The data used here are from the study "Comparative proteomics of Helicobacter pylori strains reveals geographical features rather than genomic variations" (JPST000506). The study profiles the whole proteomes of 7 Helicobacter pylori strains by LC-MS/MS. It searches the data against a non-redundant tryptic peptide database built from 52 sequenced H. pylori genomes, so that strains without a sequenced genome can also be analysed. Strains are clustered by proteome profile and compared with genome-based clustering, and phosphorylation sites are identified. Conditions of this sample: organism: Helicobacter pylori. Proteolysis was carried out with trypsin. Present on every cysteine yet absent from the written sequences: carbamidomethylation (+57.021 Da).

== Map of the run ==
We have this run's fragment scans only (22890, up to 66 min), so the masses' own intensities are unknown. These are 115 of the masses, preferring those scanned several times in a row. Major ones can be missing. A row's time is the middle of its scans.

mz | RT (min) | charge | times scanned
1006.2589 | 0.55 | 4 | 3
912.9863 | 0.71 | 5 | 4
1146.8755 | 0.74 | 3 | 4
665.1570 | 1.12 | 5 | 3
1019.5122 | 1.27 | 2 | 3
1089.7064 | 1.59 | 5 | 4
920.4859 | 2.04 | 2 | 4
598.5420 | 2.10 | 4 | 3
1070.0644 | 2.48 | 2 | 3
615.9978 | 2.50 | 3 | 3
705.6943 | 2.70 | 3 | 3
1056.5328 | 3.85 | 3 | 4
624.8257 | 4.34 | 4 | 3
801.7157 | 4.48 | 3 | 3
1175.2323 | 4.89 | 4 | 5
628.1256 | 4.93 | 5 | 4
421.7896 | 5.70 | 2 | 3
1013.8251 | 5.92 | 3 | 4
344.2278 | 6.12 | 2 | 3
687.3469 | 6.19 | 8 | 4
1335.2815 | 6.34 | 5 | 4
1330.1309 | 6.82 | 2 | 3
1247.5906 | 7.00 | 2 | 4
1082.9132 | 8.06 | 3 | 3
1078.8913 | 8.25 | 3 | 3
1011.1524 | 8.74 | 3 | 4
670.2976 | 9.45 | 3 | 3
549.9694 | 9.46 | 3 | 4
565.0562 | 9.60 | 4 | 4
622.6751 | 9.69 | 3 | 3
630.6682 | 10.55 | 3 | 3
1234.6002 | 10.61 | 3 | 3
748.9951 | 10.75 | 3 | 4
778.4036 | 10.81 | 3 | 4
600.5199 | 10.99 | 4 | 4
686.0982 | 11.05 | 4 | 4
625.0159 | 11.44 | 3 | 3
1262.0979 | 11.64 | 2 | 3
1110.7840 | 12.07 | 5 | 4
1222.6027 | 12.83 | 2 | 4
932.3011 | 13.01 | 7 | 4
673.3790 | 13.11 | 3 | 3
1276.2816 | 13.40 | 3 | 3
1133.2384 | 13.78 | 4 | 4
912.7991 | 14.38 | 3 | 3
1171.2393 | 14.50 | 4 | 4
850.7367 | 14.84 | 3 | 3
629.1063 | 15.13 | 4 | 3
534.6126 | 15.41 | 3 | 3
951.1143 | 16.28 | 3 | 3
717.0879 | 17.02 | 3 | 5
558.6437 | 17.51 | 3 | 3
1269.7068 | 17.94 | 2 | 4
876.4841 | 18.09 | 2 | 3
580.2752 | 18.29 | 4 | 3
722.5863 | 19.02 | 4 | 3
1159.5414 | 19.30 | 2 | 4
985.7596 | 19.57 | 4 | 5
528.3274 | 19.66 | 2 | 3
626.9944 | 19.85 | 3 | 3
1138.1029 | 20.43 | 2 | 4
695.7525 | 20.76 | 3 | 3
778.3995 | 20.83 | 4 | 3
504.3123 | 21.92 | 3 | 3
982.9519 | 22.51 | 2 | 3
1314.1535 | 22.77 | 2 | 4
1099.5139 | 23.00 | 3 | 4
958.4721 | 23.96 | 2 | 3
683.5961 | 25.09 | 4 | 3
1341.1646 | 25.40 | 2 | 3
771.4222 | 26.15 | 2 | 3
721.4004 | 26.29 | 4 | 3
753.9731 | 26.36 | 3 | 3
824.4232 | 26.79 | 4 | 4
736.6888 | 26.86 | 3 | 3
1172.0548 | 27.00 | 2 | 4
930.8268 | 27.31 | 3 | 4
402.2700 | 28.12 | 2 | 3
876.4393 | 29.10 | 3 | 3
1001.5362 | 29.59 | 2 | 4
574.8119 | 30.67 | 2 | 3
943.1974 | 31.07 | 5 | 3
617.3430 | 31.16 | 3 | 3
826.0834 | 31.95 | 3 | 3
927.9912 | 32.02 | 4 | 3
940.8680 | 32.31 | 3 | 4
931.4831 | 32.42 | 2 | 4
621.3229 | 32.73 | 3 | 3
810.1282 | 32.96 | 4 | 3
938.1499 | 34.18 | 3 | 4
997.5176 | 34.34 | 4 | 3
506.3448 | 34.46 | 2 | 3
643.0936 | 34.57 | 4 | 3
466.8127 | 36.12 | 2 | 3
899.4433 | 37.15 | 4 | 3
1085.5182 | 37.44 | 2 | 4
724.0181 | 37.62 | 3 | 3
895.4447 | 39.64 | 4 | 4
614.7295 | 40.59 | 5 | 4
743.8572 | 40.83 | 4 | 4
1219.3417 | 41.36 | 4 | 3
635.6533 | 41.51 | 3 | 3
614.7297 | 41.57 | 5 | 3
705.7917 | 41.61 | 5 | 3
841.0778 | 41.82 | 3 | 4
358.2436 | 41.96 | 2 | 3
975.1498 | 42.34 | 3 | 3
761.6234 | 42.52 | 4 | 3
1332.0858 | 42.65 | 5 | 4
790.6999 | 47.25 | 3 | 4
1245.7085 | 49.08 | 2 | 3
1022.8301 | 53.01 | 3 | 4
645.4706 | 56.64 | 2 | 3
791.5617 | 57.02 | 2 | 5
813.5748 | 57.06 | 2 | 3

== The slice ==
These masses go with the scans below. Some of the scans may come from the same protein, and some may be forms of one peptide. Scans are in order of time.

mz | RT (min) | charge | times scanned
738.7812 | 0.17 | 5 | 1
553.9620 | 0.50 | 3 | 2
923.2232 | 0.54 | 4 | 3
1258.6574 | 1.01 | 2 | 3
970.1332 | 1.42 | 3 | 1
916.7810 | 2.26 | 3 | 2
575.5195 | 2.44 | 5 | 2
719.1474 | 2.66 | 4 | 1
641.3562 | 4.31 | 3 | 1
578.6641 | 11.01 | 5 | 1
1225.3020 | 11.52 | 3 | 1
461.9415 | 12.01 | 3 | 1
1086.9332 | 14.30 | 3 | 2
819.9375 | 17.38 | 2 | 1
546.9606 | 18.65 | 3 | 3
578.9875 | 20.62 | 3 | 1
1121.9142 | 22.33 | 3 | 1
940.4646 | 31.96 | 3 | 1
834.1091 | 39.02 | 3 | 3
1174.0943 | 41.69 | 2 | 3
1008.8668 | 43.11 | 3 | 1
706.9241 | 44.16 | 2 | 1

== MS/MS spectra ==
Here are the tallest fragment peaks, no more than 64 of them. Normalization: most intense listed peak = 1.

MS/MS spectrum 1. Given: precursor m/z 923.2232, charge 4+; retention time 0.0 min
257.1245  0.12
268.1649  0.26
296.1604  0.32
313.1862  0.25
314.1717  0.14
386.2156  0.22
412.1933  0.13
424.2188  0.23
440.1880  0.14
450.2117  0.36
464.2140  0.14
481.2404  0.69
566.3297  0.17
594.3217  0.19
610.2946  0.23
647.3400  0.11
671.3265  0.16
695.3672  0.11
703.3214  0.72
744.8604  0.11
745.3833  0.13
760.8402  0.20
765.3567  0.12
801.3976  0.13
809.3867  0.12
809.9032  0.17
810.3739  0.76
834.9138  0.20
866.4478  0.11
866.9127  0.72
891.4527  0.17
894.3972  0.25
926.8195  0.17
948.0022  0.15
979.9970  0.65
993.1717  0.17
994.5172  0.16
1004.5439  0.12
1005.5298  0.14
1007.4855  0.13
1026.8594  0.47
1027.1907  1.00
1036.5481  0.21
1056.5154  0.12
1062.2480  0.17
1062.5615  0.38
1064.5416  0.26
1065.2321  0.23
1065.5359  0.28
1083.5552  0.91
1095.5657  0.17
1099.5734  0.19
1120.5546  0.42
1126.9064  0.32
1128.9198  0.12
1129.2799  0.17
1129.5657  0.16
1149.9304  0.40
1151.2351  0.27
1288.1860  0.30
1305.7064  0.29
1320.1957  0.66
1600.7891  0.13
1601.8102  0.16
Ions assigned: 450.2117 = y3+, 765.3567 = y6+, 894.3972 = y7+, 703.3214 = y11++, 760.8402 = y12++, 810.3739 = y13++, 866.9127 = y14++, 979.9970 = y16++, 1036.5481 = y17++, 1320.1957 = y22++, 993.1717 = y25+++, 1026.8594 = y26+++, 1064.5416 = y27+++, 1083.5552 = y28+++, 1149.9304 = y30+++, 314.1717 = b3+, 809.9032 = b15++, 866.4478 = b16++, 386.2156 = y3-CH4SO+, 671.3265 = y11-CH4SO++, 834.9138 = y14-CH4SO++, 948.0022 = y16-CH4SO++, 1004.5439 = y17-CH4SO++, 1288.1860 = y22-CH4SO++, 296.1604 = b3-H2O+, 424.2188 = b4-H2O+, 481.2404 = b5-H2O+, 594.3217 = b6-H2O+, 695.3672 = b7-H2O+, 744.8604 = b14-NH3++, 1600.7891 = b15-H2O+, 1601.8102 = b15-NH3+, 801.3976 = b15-NH3++, 257.1245 = internal-AQG, 313.1862 = internal-LAQ, 440.1880 = internal-TSNH, 1027.1907 = y26+++ isotope
Shortlist:
#1 ELAQGITSNHPEVELIILLVDERPEEVTDM(ox)QR (99%)
From: Transcription termination factor Rho (rho, P56466)

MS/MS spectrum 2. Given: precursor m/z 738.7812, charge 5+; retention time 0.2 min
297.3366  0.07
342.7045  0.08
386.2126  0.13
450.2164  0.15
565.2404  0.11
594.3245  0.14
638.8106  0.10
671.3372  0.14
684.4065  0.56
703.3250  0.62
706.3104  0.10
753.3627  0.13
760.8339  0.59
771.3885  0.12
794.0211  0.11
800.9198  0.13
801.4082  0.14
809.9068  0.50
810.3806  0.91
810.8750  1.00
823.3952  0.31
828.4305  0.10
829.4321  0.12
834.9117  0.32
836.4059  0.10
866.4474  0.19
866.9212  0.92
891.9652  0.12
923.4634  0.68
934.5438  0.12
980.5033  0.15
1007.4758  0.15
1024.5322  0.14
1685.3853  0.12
Same neutral mass as scan 1, at another charge and at about the same time. The peaks in common include that scan's b15++, b16++, y3+, y11++, y12++, y13++ and y14++.
Ions assigned: 450.2164 = y3+, 565.2404 = y4+, 638.8106 = y10++, 703.3250 = y11++, 760.8339 = y12++, 810.3806 = y13++, 866.9212 = y14++, 923.4634 = y15++, 753.3627 = b14++, 809.9068 = b15++, 866.4474 = b16++, 834.9117 = y14-CH4SO++, 594.3245 = b6-H2O+, 801.4082 = b15-NH3++, 810.8750 = y13++ isotope
Shortlist:
#1 ELAQGITSNHPEVELIILLVDERPEEVTDM(ox)QR (90%)
From: Transcription termination factor Rho (rho, P56466)

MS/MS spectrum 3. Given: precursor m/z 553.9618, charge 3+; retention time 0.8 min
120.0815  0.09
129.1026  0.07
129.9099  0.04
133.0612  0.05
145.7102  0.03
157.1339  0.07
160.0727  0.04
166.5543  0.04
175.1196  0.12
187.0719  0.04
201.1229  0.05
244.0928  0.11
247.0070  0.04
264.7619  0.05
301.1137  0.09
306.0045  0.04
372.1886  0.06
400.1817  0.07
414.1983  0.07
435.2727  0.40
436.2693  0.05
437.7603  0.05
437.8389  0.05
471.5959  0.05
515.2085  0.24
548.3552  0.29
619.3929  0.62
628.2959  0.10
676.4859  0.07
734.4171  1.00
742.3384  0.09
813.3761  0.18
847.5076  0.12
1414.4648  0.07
Ions assigned: 175.1196 = y1+, 435.2727 = y3+, 548.3552 = y4+, 619.3929 = y5+, 734.4171 = y6+, 847.5076 = y7+, 244.0928 = b2+, 301.1137 = b3+, 400.1817 = b4+, 515.2085 = b5+, 628.2959 = b6+, 742.3384 = b7+, 813.3761 = b8+, 372.1886 = a4+, 187.0719 = internal-DA, 414.1983 = internal-DINA, 120.0815 = imm(F)
Shortlist:
#1 DQGVDINALDALFLR (99%)
From: Endolytic murein transglycosylase (mltG, A0AAW8XDM1)

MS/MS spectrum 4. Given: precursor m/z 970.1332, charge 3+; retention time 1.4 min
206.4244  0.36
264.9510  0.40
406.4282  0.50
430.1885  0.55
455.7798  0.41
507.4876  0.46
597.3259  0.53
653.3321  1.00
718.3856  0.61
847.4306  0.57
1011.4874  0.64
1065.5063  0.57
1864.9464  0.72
Ions assigned: 718.3856 = y7+, 847.4306 = y8+, 1065.5063 = y10+
Shortlist:
#1 M(ox)LDSHYQISIYYIISM(ox)AEASSNLAR (60%)
From: Glutamyl-tRNA(Gln) amidotransferase subunit A (gatA, P56114), if the peptide is right

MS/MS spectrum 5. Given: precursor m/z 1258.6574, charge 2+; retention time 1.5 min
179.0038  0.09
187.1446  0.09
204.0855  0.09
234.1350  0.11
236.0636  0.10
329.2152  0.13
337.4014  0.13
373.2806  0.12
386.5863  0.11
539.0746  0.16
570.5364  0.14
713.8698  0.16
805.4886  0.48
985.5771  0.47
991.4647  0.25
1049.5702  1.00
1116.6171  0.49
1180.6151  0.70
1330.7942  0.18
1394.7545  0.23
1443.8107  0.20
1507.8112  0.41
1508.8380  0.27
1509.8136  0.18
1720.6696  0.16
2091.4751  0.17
Ions assigned: 373.2806 = y3+, 805.4886 = y7+, 1049.5702 = y9+, 1180.6151 = y10+, 1394.7545 = y12+, 1507.8112 = y13+, 985.5771 = y9-CH4SO+, 1116.6171 = y10-CH4SO+, 991.4647 = b10-H2O+, 187.1446 = a2+
Shortlist:
#1 TLTSSFESGVITLMPM(ox)PSFTLIK (90%)
From: Fumarate reductase iron-sulfur subunit (frdB, A0A0B2EXE0)

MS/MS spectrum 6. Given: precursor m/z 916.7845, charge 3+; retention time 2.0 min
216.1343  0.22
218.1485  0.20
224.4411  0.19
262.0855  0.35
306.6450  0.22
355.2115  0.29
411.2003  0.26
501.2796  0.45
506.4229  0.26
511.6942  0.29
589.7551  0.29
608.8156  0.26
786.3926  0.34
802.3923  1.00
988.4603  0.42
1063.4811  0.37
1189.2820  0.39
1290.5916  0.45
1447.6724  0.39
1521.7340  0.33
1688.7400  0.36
Ions assigned: no ion series assigned
Shortlist: no confident match

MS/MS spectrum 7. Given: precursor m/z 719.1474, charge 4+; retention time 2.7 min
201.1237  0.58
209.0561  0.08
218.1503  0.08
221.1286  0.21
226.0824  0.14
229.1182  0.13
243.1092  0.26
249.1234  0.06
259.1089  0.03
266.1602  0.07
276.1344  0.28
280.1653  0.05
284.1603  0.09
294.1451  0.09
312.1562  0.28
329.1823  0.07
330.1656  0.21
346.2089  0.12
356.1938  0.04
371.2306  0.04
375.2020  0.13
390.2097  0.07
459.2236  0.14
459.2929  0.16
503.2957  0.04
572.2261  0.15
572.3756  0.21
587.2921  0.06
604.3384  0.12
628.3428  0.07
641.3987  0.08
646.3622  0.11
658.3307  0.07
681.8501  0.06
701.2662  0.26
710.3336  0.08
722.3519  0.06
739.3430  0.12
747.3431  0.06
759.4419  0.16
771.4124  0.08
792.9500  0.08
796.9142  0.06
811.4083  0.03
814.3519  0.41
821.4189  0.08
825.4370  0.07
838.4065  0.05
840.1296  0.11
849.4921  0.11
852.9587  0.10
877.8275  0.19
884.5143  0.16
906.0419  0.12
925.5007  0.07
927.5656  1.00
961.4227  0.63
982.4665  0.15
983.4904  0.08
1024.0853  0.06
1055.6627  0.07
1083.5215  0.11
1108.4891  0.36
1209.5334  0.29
Ions assigned: 390.2097 = y3+, 503.2957 = y4+, 604.3384 = y5+, 927.5656 = y8+, 1055.6627 = y9+, 792.9500 = y14++, 849.4921 = y15++, 906.0419 = y16++, 1024.0853 = y18++, 840.1296 = y22+++, 877.8275 = y23+++, 243.1092 = b2+, 356.1938 = b3+, 226.0824 = b2-NH3+, 329.1823 = internal-LSQ
Shortlist:
#1 NQIDNLEHVLLASFSHKPIITLSQR (90%)
From: Adenosylmethionine-8-amino-7-oxononanoate aminotransferase (bioA, Q9ZKM5)

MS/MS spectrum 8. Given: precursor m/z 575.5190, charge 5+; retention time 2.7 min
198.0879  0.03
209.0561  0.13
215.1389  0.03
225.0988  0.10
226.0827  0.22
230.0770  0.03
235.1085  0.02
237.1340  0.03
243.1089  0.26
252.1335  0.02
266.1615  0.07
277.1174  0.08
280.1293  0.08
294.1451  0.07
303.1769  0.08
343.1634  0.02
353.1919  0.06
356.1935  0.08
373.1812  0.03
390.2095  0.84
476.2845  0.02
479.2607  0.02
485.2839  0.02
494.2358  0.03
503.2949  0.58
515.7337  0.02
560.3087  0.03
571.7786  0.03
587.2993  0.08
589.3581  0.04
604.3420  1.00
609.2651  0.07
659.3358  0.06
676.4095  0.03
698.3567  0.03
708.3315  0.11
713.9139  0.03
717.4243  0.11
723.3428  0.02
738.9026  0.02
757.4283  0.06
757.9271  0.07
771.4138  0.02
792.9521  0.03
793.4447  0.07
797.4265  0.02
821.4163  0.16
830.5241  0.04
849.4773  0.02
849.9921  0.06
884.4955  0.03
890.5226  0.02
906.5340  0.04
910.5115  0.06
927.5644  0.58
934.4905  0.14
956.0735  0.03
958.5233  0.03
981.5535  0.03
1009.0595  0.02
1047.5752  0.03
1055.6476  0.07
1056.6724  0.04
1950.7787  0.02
Same neutral mass as scan 7, in a different charge state and at about the same time. The peaks in common include scan 7's b3+, y3+, y4+, y5+, y8+, y9+, y14++ and y15++.
Ions assigned: 303.1769 = y2+, 390.2095 = y3+, 503.2949 = y4+, 604.3420 = y5+, 717.4243 = y6+, 830.5241 = y7+, 927.5644 = y8+, 1055.6476 = y9+, 713.9139 = y12++, 476.2845 = y12+++, 757.4283 = y13++, 792.9521 = y14++, 849.4773 = y15++, 243.1089 = b2+, 356.1935 = b3+, 698.3567 = b6+, 373.1812 = y3-NH3+, 485.2839 = y4-H2O+, 225.0988 = b2-H2O+, 226.0827 = b2-NH3+, 958.5233 = precursor+++, 215.1389 = internal-IT, 230.0770 = internal-DN, 235.1085 = internal-SF, 237.1340 = internal-HV, 266.1615 = internal-HK, 343.1634 = internal-IDN, 353.1919 = internal-SHK, 479.2607 = internal-LEHV, 494.2358 = internal-NLEH, 757.9271 = y13++ isotope
Shortlist:
#1 NQIDNLEHVLLASFSHKPIITLSQR (99%)
From: Adenosylmethionine-8-amino-7-oxononanoate aminotransferase (bioA, Q9ZKM5)

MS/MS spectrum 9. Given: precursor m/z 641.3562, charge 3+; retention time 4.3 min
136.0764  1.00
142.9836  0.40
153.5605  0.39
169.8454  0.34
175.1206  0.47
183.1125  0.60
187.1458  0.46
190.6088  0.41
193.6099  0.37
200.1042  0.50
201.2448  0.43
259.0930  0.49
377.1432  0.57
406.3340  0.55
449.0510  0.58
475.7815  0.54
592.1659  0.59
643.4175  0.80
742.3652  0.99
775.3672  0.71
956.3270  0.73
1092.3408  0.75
Ions assigned: no ion series assigned
Shortlist: none found

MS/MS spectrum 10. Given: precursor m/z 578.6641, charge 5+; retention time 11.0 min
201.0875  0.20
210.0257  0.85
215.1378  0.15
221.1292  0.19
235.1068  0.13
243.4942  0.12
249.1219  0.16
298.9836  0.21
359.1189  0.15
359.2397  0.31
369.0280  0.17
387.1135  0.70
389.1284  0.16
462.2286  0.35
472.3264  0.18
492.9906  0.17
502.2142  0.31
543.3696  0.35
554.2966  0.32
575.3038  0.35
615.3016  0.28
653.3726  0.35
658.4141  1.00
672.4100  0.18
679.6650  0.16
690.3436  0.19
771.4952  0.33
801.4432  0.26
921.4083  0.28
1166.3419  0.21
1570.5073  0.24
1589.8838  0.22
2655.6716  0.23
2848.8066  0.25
Ions assigned: no ion series assigned
Shortlist: no peptide assigned

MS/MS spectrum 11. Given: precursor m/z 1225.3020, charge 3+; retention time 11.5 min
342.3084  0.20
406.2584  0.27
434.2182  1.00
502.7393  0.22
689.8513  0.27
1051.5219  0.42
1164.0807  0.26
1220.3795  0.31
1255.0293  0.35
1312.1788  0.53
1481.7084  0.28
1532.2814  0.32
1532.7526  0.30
Ions assigned: 434.2182 = y3+, 1312.1788 = y22++, 1051.5219 = b10+
Shortlist:
#1 ELAQGITSNHPEVELIILLVDERPEEVTDMQR (60%)
From: Transcription termination factor Rho (rho, P56466), if the peptide is right

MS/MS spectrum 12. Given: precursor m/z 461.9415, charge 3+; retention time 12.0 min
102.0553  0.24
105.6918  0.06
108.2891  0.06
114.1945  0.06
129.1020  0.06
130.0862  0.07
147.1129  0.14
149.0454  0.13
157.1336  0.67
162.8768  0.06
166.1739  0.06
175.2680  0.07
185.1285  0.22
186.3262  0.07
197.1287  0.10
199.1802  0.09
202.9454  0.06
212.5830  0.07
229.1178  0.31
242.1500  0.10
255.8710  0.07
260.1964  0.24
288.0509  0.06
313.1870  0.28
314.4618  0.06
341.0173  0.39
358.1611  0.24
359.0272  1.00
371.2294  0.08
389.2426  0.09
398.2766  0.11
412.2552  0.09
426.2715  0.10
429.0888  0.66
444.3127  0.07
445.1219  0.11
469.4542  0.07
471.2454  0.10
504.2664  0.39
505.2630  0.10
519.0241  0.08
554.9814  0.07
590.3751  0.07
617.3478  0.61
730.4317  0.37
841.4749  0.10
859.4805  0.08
Ions assigned: 147.1129 = y1+, 260.1964 = y2+, 389.2426 = y3+, 504.2664 = y4+, 617.3478 = y5+, 730.4317 = y6+, 859.4805 = y7+, 185.1285 = b2+, 313.1870 = b4+, 426.2715 = b5+, 129.1020 = y1-H2O+, 130.0862 = y1-NH3+, 371.2294 = y3-H2O+, 841.4749 = y7-H2O+, 157.1336 = a2+, 398.2766 = a5+, 229.1178 = internal-VE, 242.1500 = internal-IAG, 358.1611 = internal-LDE, 471.2454 = internal-EILD, 102.0553 = imm(E)
Shortlist:
#1 AIAGLVEILDELK (99%)
From: a variant or close relative of Adenosylmethionine-8-amino-7-oxononanoate aminotransferase (bioA, Q9ZKM5)

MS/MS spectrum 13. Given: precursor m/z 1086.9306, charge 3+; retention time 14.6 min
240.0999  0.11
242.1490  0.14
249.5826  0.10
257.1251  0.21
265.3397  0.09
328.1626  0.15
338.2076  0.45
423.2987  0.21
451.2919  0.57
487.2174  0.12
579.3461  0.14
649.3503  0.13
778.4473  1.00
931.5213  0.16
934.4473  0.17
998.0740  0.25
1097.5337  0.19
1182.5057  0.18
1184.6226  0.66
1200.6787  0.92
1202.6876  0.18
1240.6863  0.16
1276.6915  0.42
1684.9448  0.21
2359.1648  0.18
Ions assigned: 649.3503 = y6+, 1200.6787 = y11+, 1684.9448 = y15+, 1240.6863 = y23++, 338.2076 = b3+, 451.2919 = b4+, 579.3461 = b5+, 931.5213 = b9-H2O+, 423.2987 = a4+, 242.1490 = internal-ALG
Shortlist:
#1 (pyro)-QILIQEALGSNDPIVYAHLPIILDETSGKK (60%)
From: a variant or close relative of GlutamylGlutaminyl-tRNA synthetase (gltX2, O25360), if the peptide is right

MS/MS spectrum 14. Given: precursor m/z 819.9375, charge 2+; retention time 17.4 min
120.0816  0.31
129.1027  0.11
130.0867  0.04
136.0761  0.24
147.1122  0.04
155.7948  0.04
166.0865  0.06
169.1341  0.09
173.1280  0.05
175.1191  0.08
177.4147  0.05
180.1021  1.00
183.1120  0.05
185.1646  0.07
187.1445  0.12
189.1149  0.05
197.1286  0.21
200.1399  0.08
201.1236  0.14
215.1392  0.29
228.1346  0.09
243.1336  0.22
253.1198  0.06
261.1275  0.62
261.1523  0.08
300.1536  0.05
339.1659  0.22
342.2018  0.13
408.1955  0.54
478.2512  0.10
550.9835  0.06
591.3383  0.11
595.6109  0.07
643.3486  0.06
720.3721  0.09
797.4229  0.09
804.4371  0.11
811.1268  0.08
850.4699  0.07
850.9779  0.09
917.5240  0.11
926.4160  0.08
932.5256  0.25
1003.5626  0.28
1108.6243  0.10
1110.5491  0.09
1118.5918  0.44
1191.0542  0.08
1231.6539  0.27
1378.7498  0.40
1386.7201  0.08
Ions assigned: 147.1122 = y1+, 478.2512 = y4+, 591.3383 = y5+, 720.3721 = y6+, 932.5256 = y8+, 1003.5626 = y9+, 1118.5918 = y10+, 1231.6539 = y11+, 1378.7498 = y12+, 261.1275 = b2+, 408.1955 = b3+, 129.1027 = y1-H2O+, 130.0867 = y1-NH3+, 197.1286 = b2-CH4SO+, 187.1445 = internal-IT-CO, 215.1392 = internal-IT, 243.1336 = internal-EI, 300.1536 = internal-LDA, 342.2018 = internal-LVE, 120.0816 = imm(F)
Shortlist:
#1 LM(ox)FLDALVEITETK (99%)
From: Efflux RND transporter permease subunit HefC (hefC, A0A7K1P0W8)

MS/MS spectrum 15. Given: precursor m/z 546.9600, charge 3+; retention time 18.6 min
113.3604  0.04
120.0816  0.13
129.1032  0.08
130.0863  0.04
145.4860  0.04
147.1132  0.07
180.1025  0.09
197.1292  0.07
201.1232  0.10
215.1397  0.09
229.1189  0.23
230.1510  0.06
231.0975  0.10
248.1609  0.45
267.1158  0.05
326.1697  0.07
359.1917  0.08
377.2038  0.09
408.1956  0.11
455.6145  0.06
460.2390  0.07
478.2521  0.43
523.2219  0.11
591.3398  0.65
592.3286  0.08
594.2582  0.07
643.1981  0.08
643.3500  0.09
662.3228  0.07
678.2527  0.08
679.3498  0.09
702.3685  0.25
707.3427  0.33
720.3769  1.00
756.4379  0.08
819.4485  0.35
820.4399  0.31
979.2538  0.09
Same neutral mass as scan 14, at another charge. The peaks in common include that scan's b3+, y1+, y4+, y5+ and y6+.
Ions assigned: 147.1132 = y1+, 248.1609 = y2+, 377.2038 = y3+, 478.2521 = y4+, 591.3398 = y5+, 720.3769 = y6+, 819.4485 = y7+, 408.1956 = b3+, 707.3427 = b6+, 129.1032 = y1-H2O+, 130.0863 = y1-NH3+, 230.1510 = y2-H2O+, 359.1917 = y3-H2O+, 180.1025 = y3-H2O++, 460.2390 = y4-H2O+, 702.3685 = y6-H2O+, 197.1292 = b2-CH4SO+, 643.3500 = b6-CH4SO+, 679.3498 = a6+, 201.1232 = internal-LD-CO, 215.1397 = internal-IT, 229.1189 = internal-LD, 231.0975 = internal-TE, 523.2219 = internal-M(ox)FLD, 120.0816 = imm(F)
Shortlist:
#1 LM(ox)FLDALVEITETK (99%)
From: Efflux RND transporter permease subunit HefC (hefC, A0A7K1P0W8)

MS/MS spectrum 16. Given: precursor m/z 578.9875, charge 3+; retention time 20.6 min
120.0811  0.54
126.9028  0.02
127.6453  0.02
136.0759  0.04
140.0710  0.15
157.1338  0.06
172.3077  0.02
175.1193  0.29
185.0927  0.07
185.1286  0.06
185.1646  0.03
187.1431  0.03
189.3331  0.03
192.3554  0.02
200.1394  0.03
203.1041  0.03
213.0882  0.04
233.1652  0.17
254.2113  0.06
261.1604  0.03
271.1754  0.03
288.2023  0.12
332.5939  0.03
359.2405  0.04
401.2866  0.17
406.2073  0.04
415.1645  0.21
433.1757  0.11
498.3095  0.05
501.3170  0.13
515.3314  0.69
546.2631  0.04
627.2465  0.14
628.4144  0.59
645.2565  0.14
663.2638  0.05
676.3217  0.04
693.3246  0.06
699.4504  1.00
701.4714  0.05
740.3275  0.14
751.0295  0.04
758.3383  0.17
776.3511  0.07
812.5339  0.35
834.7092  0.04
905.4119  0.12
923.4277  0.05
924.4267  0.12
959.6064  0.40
Ions assigned: 175.1193 = y1+, 288.2023 = y2+, 401.2866 = y3+, 515.3314 = y4+, 628.4144 = y5+, 699.4504 = y6+, 812.5339 = y7+, 959.6064 = y8+, 663.2638 = b6+, 776.3511 = b7+, 923.4277 = b8+, 271.1754 = y2-NH3+, 498.3095 = y4-NH3+, 213.0882 = b2-H2O+, 645.2565 = b6-H2O+, 758.3383 = b7-H2O+, 905.4119 = b8-H2O+, 203.1041 = a2+, 157.1338 = internal-IA-CO, 185.0927 = internal-PS, 185.1286 = internal-IA, 233.1652 = internal-LF-CO, 261.1604 = internal-LF, 433.1757 = internal-TPSM(ox), 546.2631 = internal-PSM(ox)TL, 693.3246 = internal-PSM(ox)TLF, 120.0811 = imm(F)
Shortlist:
#1 ETPSM(ox)TLFIALNLIR (99%)
From: Fumarate reductase iron-sulfur subunit (frdB, A0A0B2EXE0)

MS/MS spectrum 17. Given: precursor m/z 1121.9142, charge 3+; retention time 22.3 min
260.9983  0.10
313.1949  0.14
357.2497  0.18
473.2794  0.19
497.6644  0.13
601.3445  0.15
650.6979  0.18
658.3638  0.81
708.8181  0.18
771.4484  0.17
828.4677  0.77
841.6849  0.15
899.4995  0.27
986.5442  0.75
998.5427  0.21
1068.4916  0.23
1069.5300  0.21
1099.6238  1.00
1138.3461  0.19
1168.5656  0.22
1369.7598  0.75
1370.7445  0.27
Ions assigned: no ion series assigned
Shortlist: unidentified

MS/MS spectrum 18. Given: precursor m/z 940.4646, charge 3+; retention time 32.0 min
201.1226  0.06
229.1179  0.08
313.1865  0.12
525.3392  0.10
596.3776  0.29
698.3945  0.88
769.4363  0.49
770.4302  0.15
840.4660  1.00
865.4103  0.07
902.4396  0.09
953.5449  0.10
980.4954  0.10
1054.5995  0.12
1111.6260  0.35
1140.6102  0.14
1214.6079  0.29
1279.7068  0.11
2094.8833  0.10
Ions assigned: 1214.6079 = y20++, 229.1179 = b2+, 1279.7068 = b11+, 201.1226 = a2+
Shortlist:
#1 LDYIKNLFGSKCHSGWLSFMYPR (60%)
From: site-specific DNA-methyltransferase (adenine-specific) (mod, G0YRP1), if the peptide is right

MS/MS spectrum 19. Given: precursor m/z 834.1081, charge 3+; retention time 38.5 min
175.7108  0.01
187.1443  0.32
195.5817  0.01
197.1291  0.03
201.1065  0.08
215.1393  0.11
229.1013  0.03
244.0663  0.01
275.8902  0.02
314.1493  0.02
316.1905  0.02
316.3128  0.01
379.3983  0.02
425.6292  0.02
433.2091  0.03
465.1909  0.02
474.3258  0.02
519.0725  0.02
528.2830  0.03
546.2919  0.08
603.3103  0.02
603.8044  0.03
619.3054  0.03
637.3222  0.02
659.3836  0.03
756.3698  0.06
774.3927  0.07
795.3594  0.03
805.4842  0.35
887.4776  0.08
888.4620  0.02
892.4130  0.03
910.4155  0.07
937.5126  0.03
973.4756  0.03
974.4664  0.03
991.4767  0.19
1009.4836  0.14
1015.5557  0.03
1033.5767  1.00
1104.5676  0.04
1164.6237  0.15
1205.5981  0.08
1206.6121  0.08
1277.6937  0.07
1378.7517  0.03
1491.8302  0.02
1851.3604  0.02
Against scan 5, this peptide measures about 16.00 Da lighter. The peaks in common include scan 5's y7+. Shifted by that mass: that scan's y9+ to 1033.5767, y10+ to 1164.6237, y12+ to 1378.7517, y13+ to 1491.8302.
Ions assigned: 187.1443 = y3++, 474.3258 = y4+, 805.4842 = y7+, 1033.5767 = y9+, 1164.6237 = y10+, 1277.6937 = y11+, 1378.7517 = y12+, 1491.8302 = y13+, 215.1393 = b2+, 316.1905 = b3+, 637.3222 = b6+, 910.4155 = b9+, 1009.4836 = b10+, 1015.5557 = y9-H2O+, 197.1291 = b2-H2O+, 619.3054 = b6-H2O+, 892.4130 = b9-H2O+, 991.4767 = b10-H2O+, 1104.5676 = b11-H2O+, 1205.5981 = b12-H2O+, 201.1065 = internal-MP-CO, 229.1013 = internal-MP, 433.2091 = internal-PSFT, 546.2919 = internal-PSFTL, 1206.6121 = b12-H2O+ isotope
Shortlist:
#1 TLTSSFESGVITLMPMPSFTLIK (99%)
From: Fumarate reductase iron-sulfur subunit (frdB, A0A0B2EXE0)

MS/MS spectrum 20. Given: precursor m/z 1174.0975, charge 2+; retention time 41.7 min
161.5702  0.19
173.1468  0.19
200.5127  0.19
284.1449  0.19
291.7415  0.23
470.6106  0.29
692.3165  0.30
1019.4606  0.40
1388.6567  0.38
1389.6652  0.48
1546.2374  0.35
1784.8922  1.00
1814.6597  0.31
Ions assigned: 692.3165 = y6+, 1019.4606 = y11+, 1388.6567 = y16+, 1784.8922 = y20+, 1389.6652 = y16+ isotope
Shortlist:
#1 FGVSATPTVVAGAAVAGGAAAESEEK (60%)
From: Large ribosomal subunit protein bL12 (rplL, P55834), if the peptide is right

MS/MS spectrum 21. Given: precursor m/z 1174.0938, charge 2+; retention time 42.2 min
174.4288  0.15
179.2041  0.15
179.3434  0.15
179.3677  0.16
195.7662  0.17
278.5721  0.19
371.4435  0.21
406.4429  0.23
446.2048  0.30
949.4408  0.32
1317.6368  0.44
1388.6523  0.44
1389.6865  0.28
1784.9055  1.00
Ions assigned: 1317.6368 = y15+, 1388.6523 = y16+, 1784.9055 = y20+
Shortlist:
#1 FGVSATPTVVAGAAVAGGAAAESEEK (60%)
From: Large ribosomal subunit protein bL12 (rplL, P55834), if the peptide is right

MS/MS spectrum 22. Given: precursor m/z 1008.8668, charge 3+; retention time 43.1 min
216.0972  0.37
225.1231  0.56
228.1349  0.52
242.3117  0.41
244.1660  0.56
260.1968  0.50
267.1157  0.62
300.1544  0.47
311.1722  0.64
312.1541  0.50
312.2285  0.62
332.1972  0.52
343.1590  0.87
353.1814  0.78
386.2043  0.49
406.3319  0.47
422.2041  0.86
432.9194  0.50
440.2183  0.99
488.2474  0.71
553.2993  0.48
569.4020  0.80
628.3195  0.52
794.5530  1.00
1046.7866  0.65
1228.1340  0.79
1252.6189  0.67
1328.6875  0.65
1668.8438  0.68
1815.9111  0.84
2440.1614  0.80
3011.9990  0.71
Ions assigned: no ion series assigned
Shortlist: unassigned

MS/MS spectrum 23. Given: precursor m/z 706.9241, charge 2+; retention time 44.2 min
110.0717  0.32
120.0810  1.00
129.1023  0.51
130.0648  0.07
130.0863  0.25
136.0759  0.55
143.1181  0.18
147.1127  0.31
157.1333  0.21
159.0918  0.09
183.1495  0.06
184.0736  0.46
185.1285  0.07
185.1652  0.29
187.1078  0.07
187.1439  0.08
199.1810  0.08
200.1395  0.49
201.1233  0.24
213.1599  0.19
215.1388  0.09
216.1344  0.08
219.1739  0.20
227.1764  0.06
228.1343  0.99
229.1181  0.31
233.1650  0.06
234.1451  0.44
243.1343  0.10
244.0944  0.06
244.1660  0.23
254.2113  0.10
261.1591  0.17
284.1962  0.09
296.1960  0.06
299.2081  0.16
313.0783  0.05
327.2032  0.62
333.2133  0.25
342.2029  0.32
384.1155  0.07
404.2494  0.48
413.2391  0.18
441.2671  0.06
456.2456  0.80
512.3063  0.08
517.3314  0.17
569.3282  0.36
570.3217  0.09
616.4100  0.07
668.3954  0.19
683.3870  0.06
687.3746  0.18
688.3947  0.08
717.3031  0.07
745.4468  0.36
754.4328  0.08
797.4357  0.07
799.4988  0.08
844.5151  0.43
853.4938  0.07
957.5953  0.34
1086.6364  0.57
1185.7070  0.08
Ions assigned: 147.1127 = y1+, 234.1451 = y2+, 333.2133 = y3+, 404.2494 = y4+, 517.3314 = y5+, 616.4100 = y6+, 745.4468 = y7+, 844.5151 = y8+, 957.5953 = y9+, 1086.6364 = y10+, 1185.7070 = y11+, 228.1343 = b2+, 327.2032 = b3+, 456.2456 = b4+, 569.3282 = b5+, 668.3954 = b6+, 797.4357 = b7+, 129.1023 = y1-H2O+, 130.0863 = y1-NH3+, 216.1344 = y2-H2O+, 200.1395 = a2+, 299.2081 = a3+, 157.1333 = internal-LA-CO, 185.1285 = internal-LA, 185.1652 = internal-LV-CO, 187.1078 = internal-VS, 201.1233 = internal-VE-CO, 213.1599 = internal-LV, 215.1388 = internal-EL-CO, 229.1181 = internal-VE, 243.1343 = internal-EL, 284.1962 = internal-VLA, 342.2029 = internal-LVE, 413.2391 = internal-EVLA, 441.2671 = internal-VELV
Shortlist:
#1 (carb)-ALVELVEVLAVSK (90%)
From: Large ribosomal subunit protein bL21 (rplU, P56046)

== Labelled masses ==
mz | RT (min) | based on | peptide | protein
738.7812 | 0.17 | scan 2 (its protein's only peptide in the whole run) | ELAQGITSNHPEVELIILLVDERPEEVTDM(ox)QR | rho (rests on one peptide)
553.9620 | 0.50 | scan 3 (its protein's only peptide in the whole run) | DQGVDINALDALFLR | mltG (rests on one peptide)
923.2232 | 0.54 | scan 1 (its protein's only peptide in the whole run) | ELAQGITSNHPEVELIILLVDERPEEVTDM(ox)QR | rho (rests on one peptide)
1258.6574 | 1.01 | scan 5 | TLTSSFESGVITLMPM(ox)PSFTLIK | frdB
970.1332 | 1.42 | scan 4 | M(ox)LDSHYQISIYYIISM(ox)AEASSNLAR (uncertain) | gatA, if the peptide is right
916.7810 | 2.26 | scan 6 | unknown | -
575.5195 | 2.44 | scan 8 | NQIDNLEHVLLASFSHKPIITLSQR | bioA
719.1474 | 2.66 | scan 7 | NQIDNLEHVLLASFSHKPIITLSQR | bioA
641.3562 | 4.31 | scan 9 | unknown | -
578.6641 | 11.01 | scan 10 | unknown | -
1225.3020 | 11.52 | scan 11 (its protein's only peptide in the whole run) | ELAQGITSNHPEVELIILLVDERPEEVTDMQR (uncertain) | rho, if the peptide is right (rests on one peptide)
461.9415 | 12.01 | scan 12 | AIAGLVEILDELK | a variant or close relative of bioA
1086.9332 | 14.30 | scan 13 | (pyro)-QILIQEALGSNDPIVYAHLPIILDETSGKK (uncertain) | a variant or close relative of gltX2, if the peptide is right
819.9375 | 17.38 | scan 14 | LM(ox)FLDALVEITETK | hefC
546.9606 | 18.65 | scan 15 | LM(ox)FLDALVEITETK | hefC
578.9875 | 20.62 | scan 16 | ETPSM(ox)TLFIALNLIR | frdB
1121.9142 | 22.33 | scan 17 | unknown | -
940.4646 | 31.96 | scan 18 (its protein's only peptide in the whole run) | LDYIKNLFGSKCHSGWLSFMYPR (uncertain) | mod, if the peptide is right (rests on one peptide)
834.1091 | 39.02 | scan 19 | TLTSSFESGVITLMPMPSFTLIK | frdB
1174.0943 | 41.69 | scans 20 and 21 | FGVSATPTVVAGAAVAGGAAAESEEK (uncertain) | rplL, if the peptide is right
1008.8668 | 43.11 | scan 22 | unknown | -
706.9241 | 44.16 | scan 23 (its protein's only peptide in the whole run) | (carb)-ALVELVEVLAVSK | rplU (rests on one peptide)

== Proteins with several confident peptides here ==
- Scans 5, 16 and 19: 2 peptides of Fumarate reductase iron-sulfur subunit (frdB, A0A0B2EXE0). These scans cover residues 33-47 and 82-104 of its 245 residues.
- Scans 7, 8 and 12: 2 peptides of Adenosylmethionine-8-amino-7-oxononanoate aminotransferase (bioA, Q9ZKM5) or of its close relatives.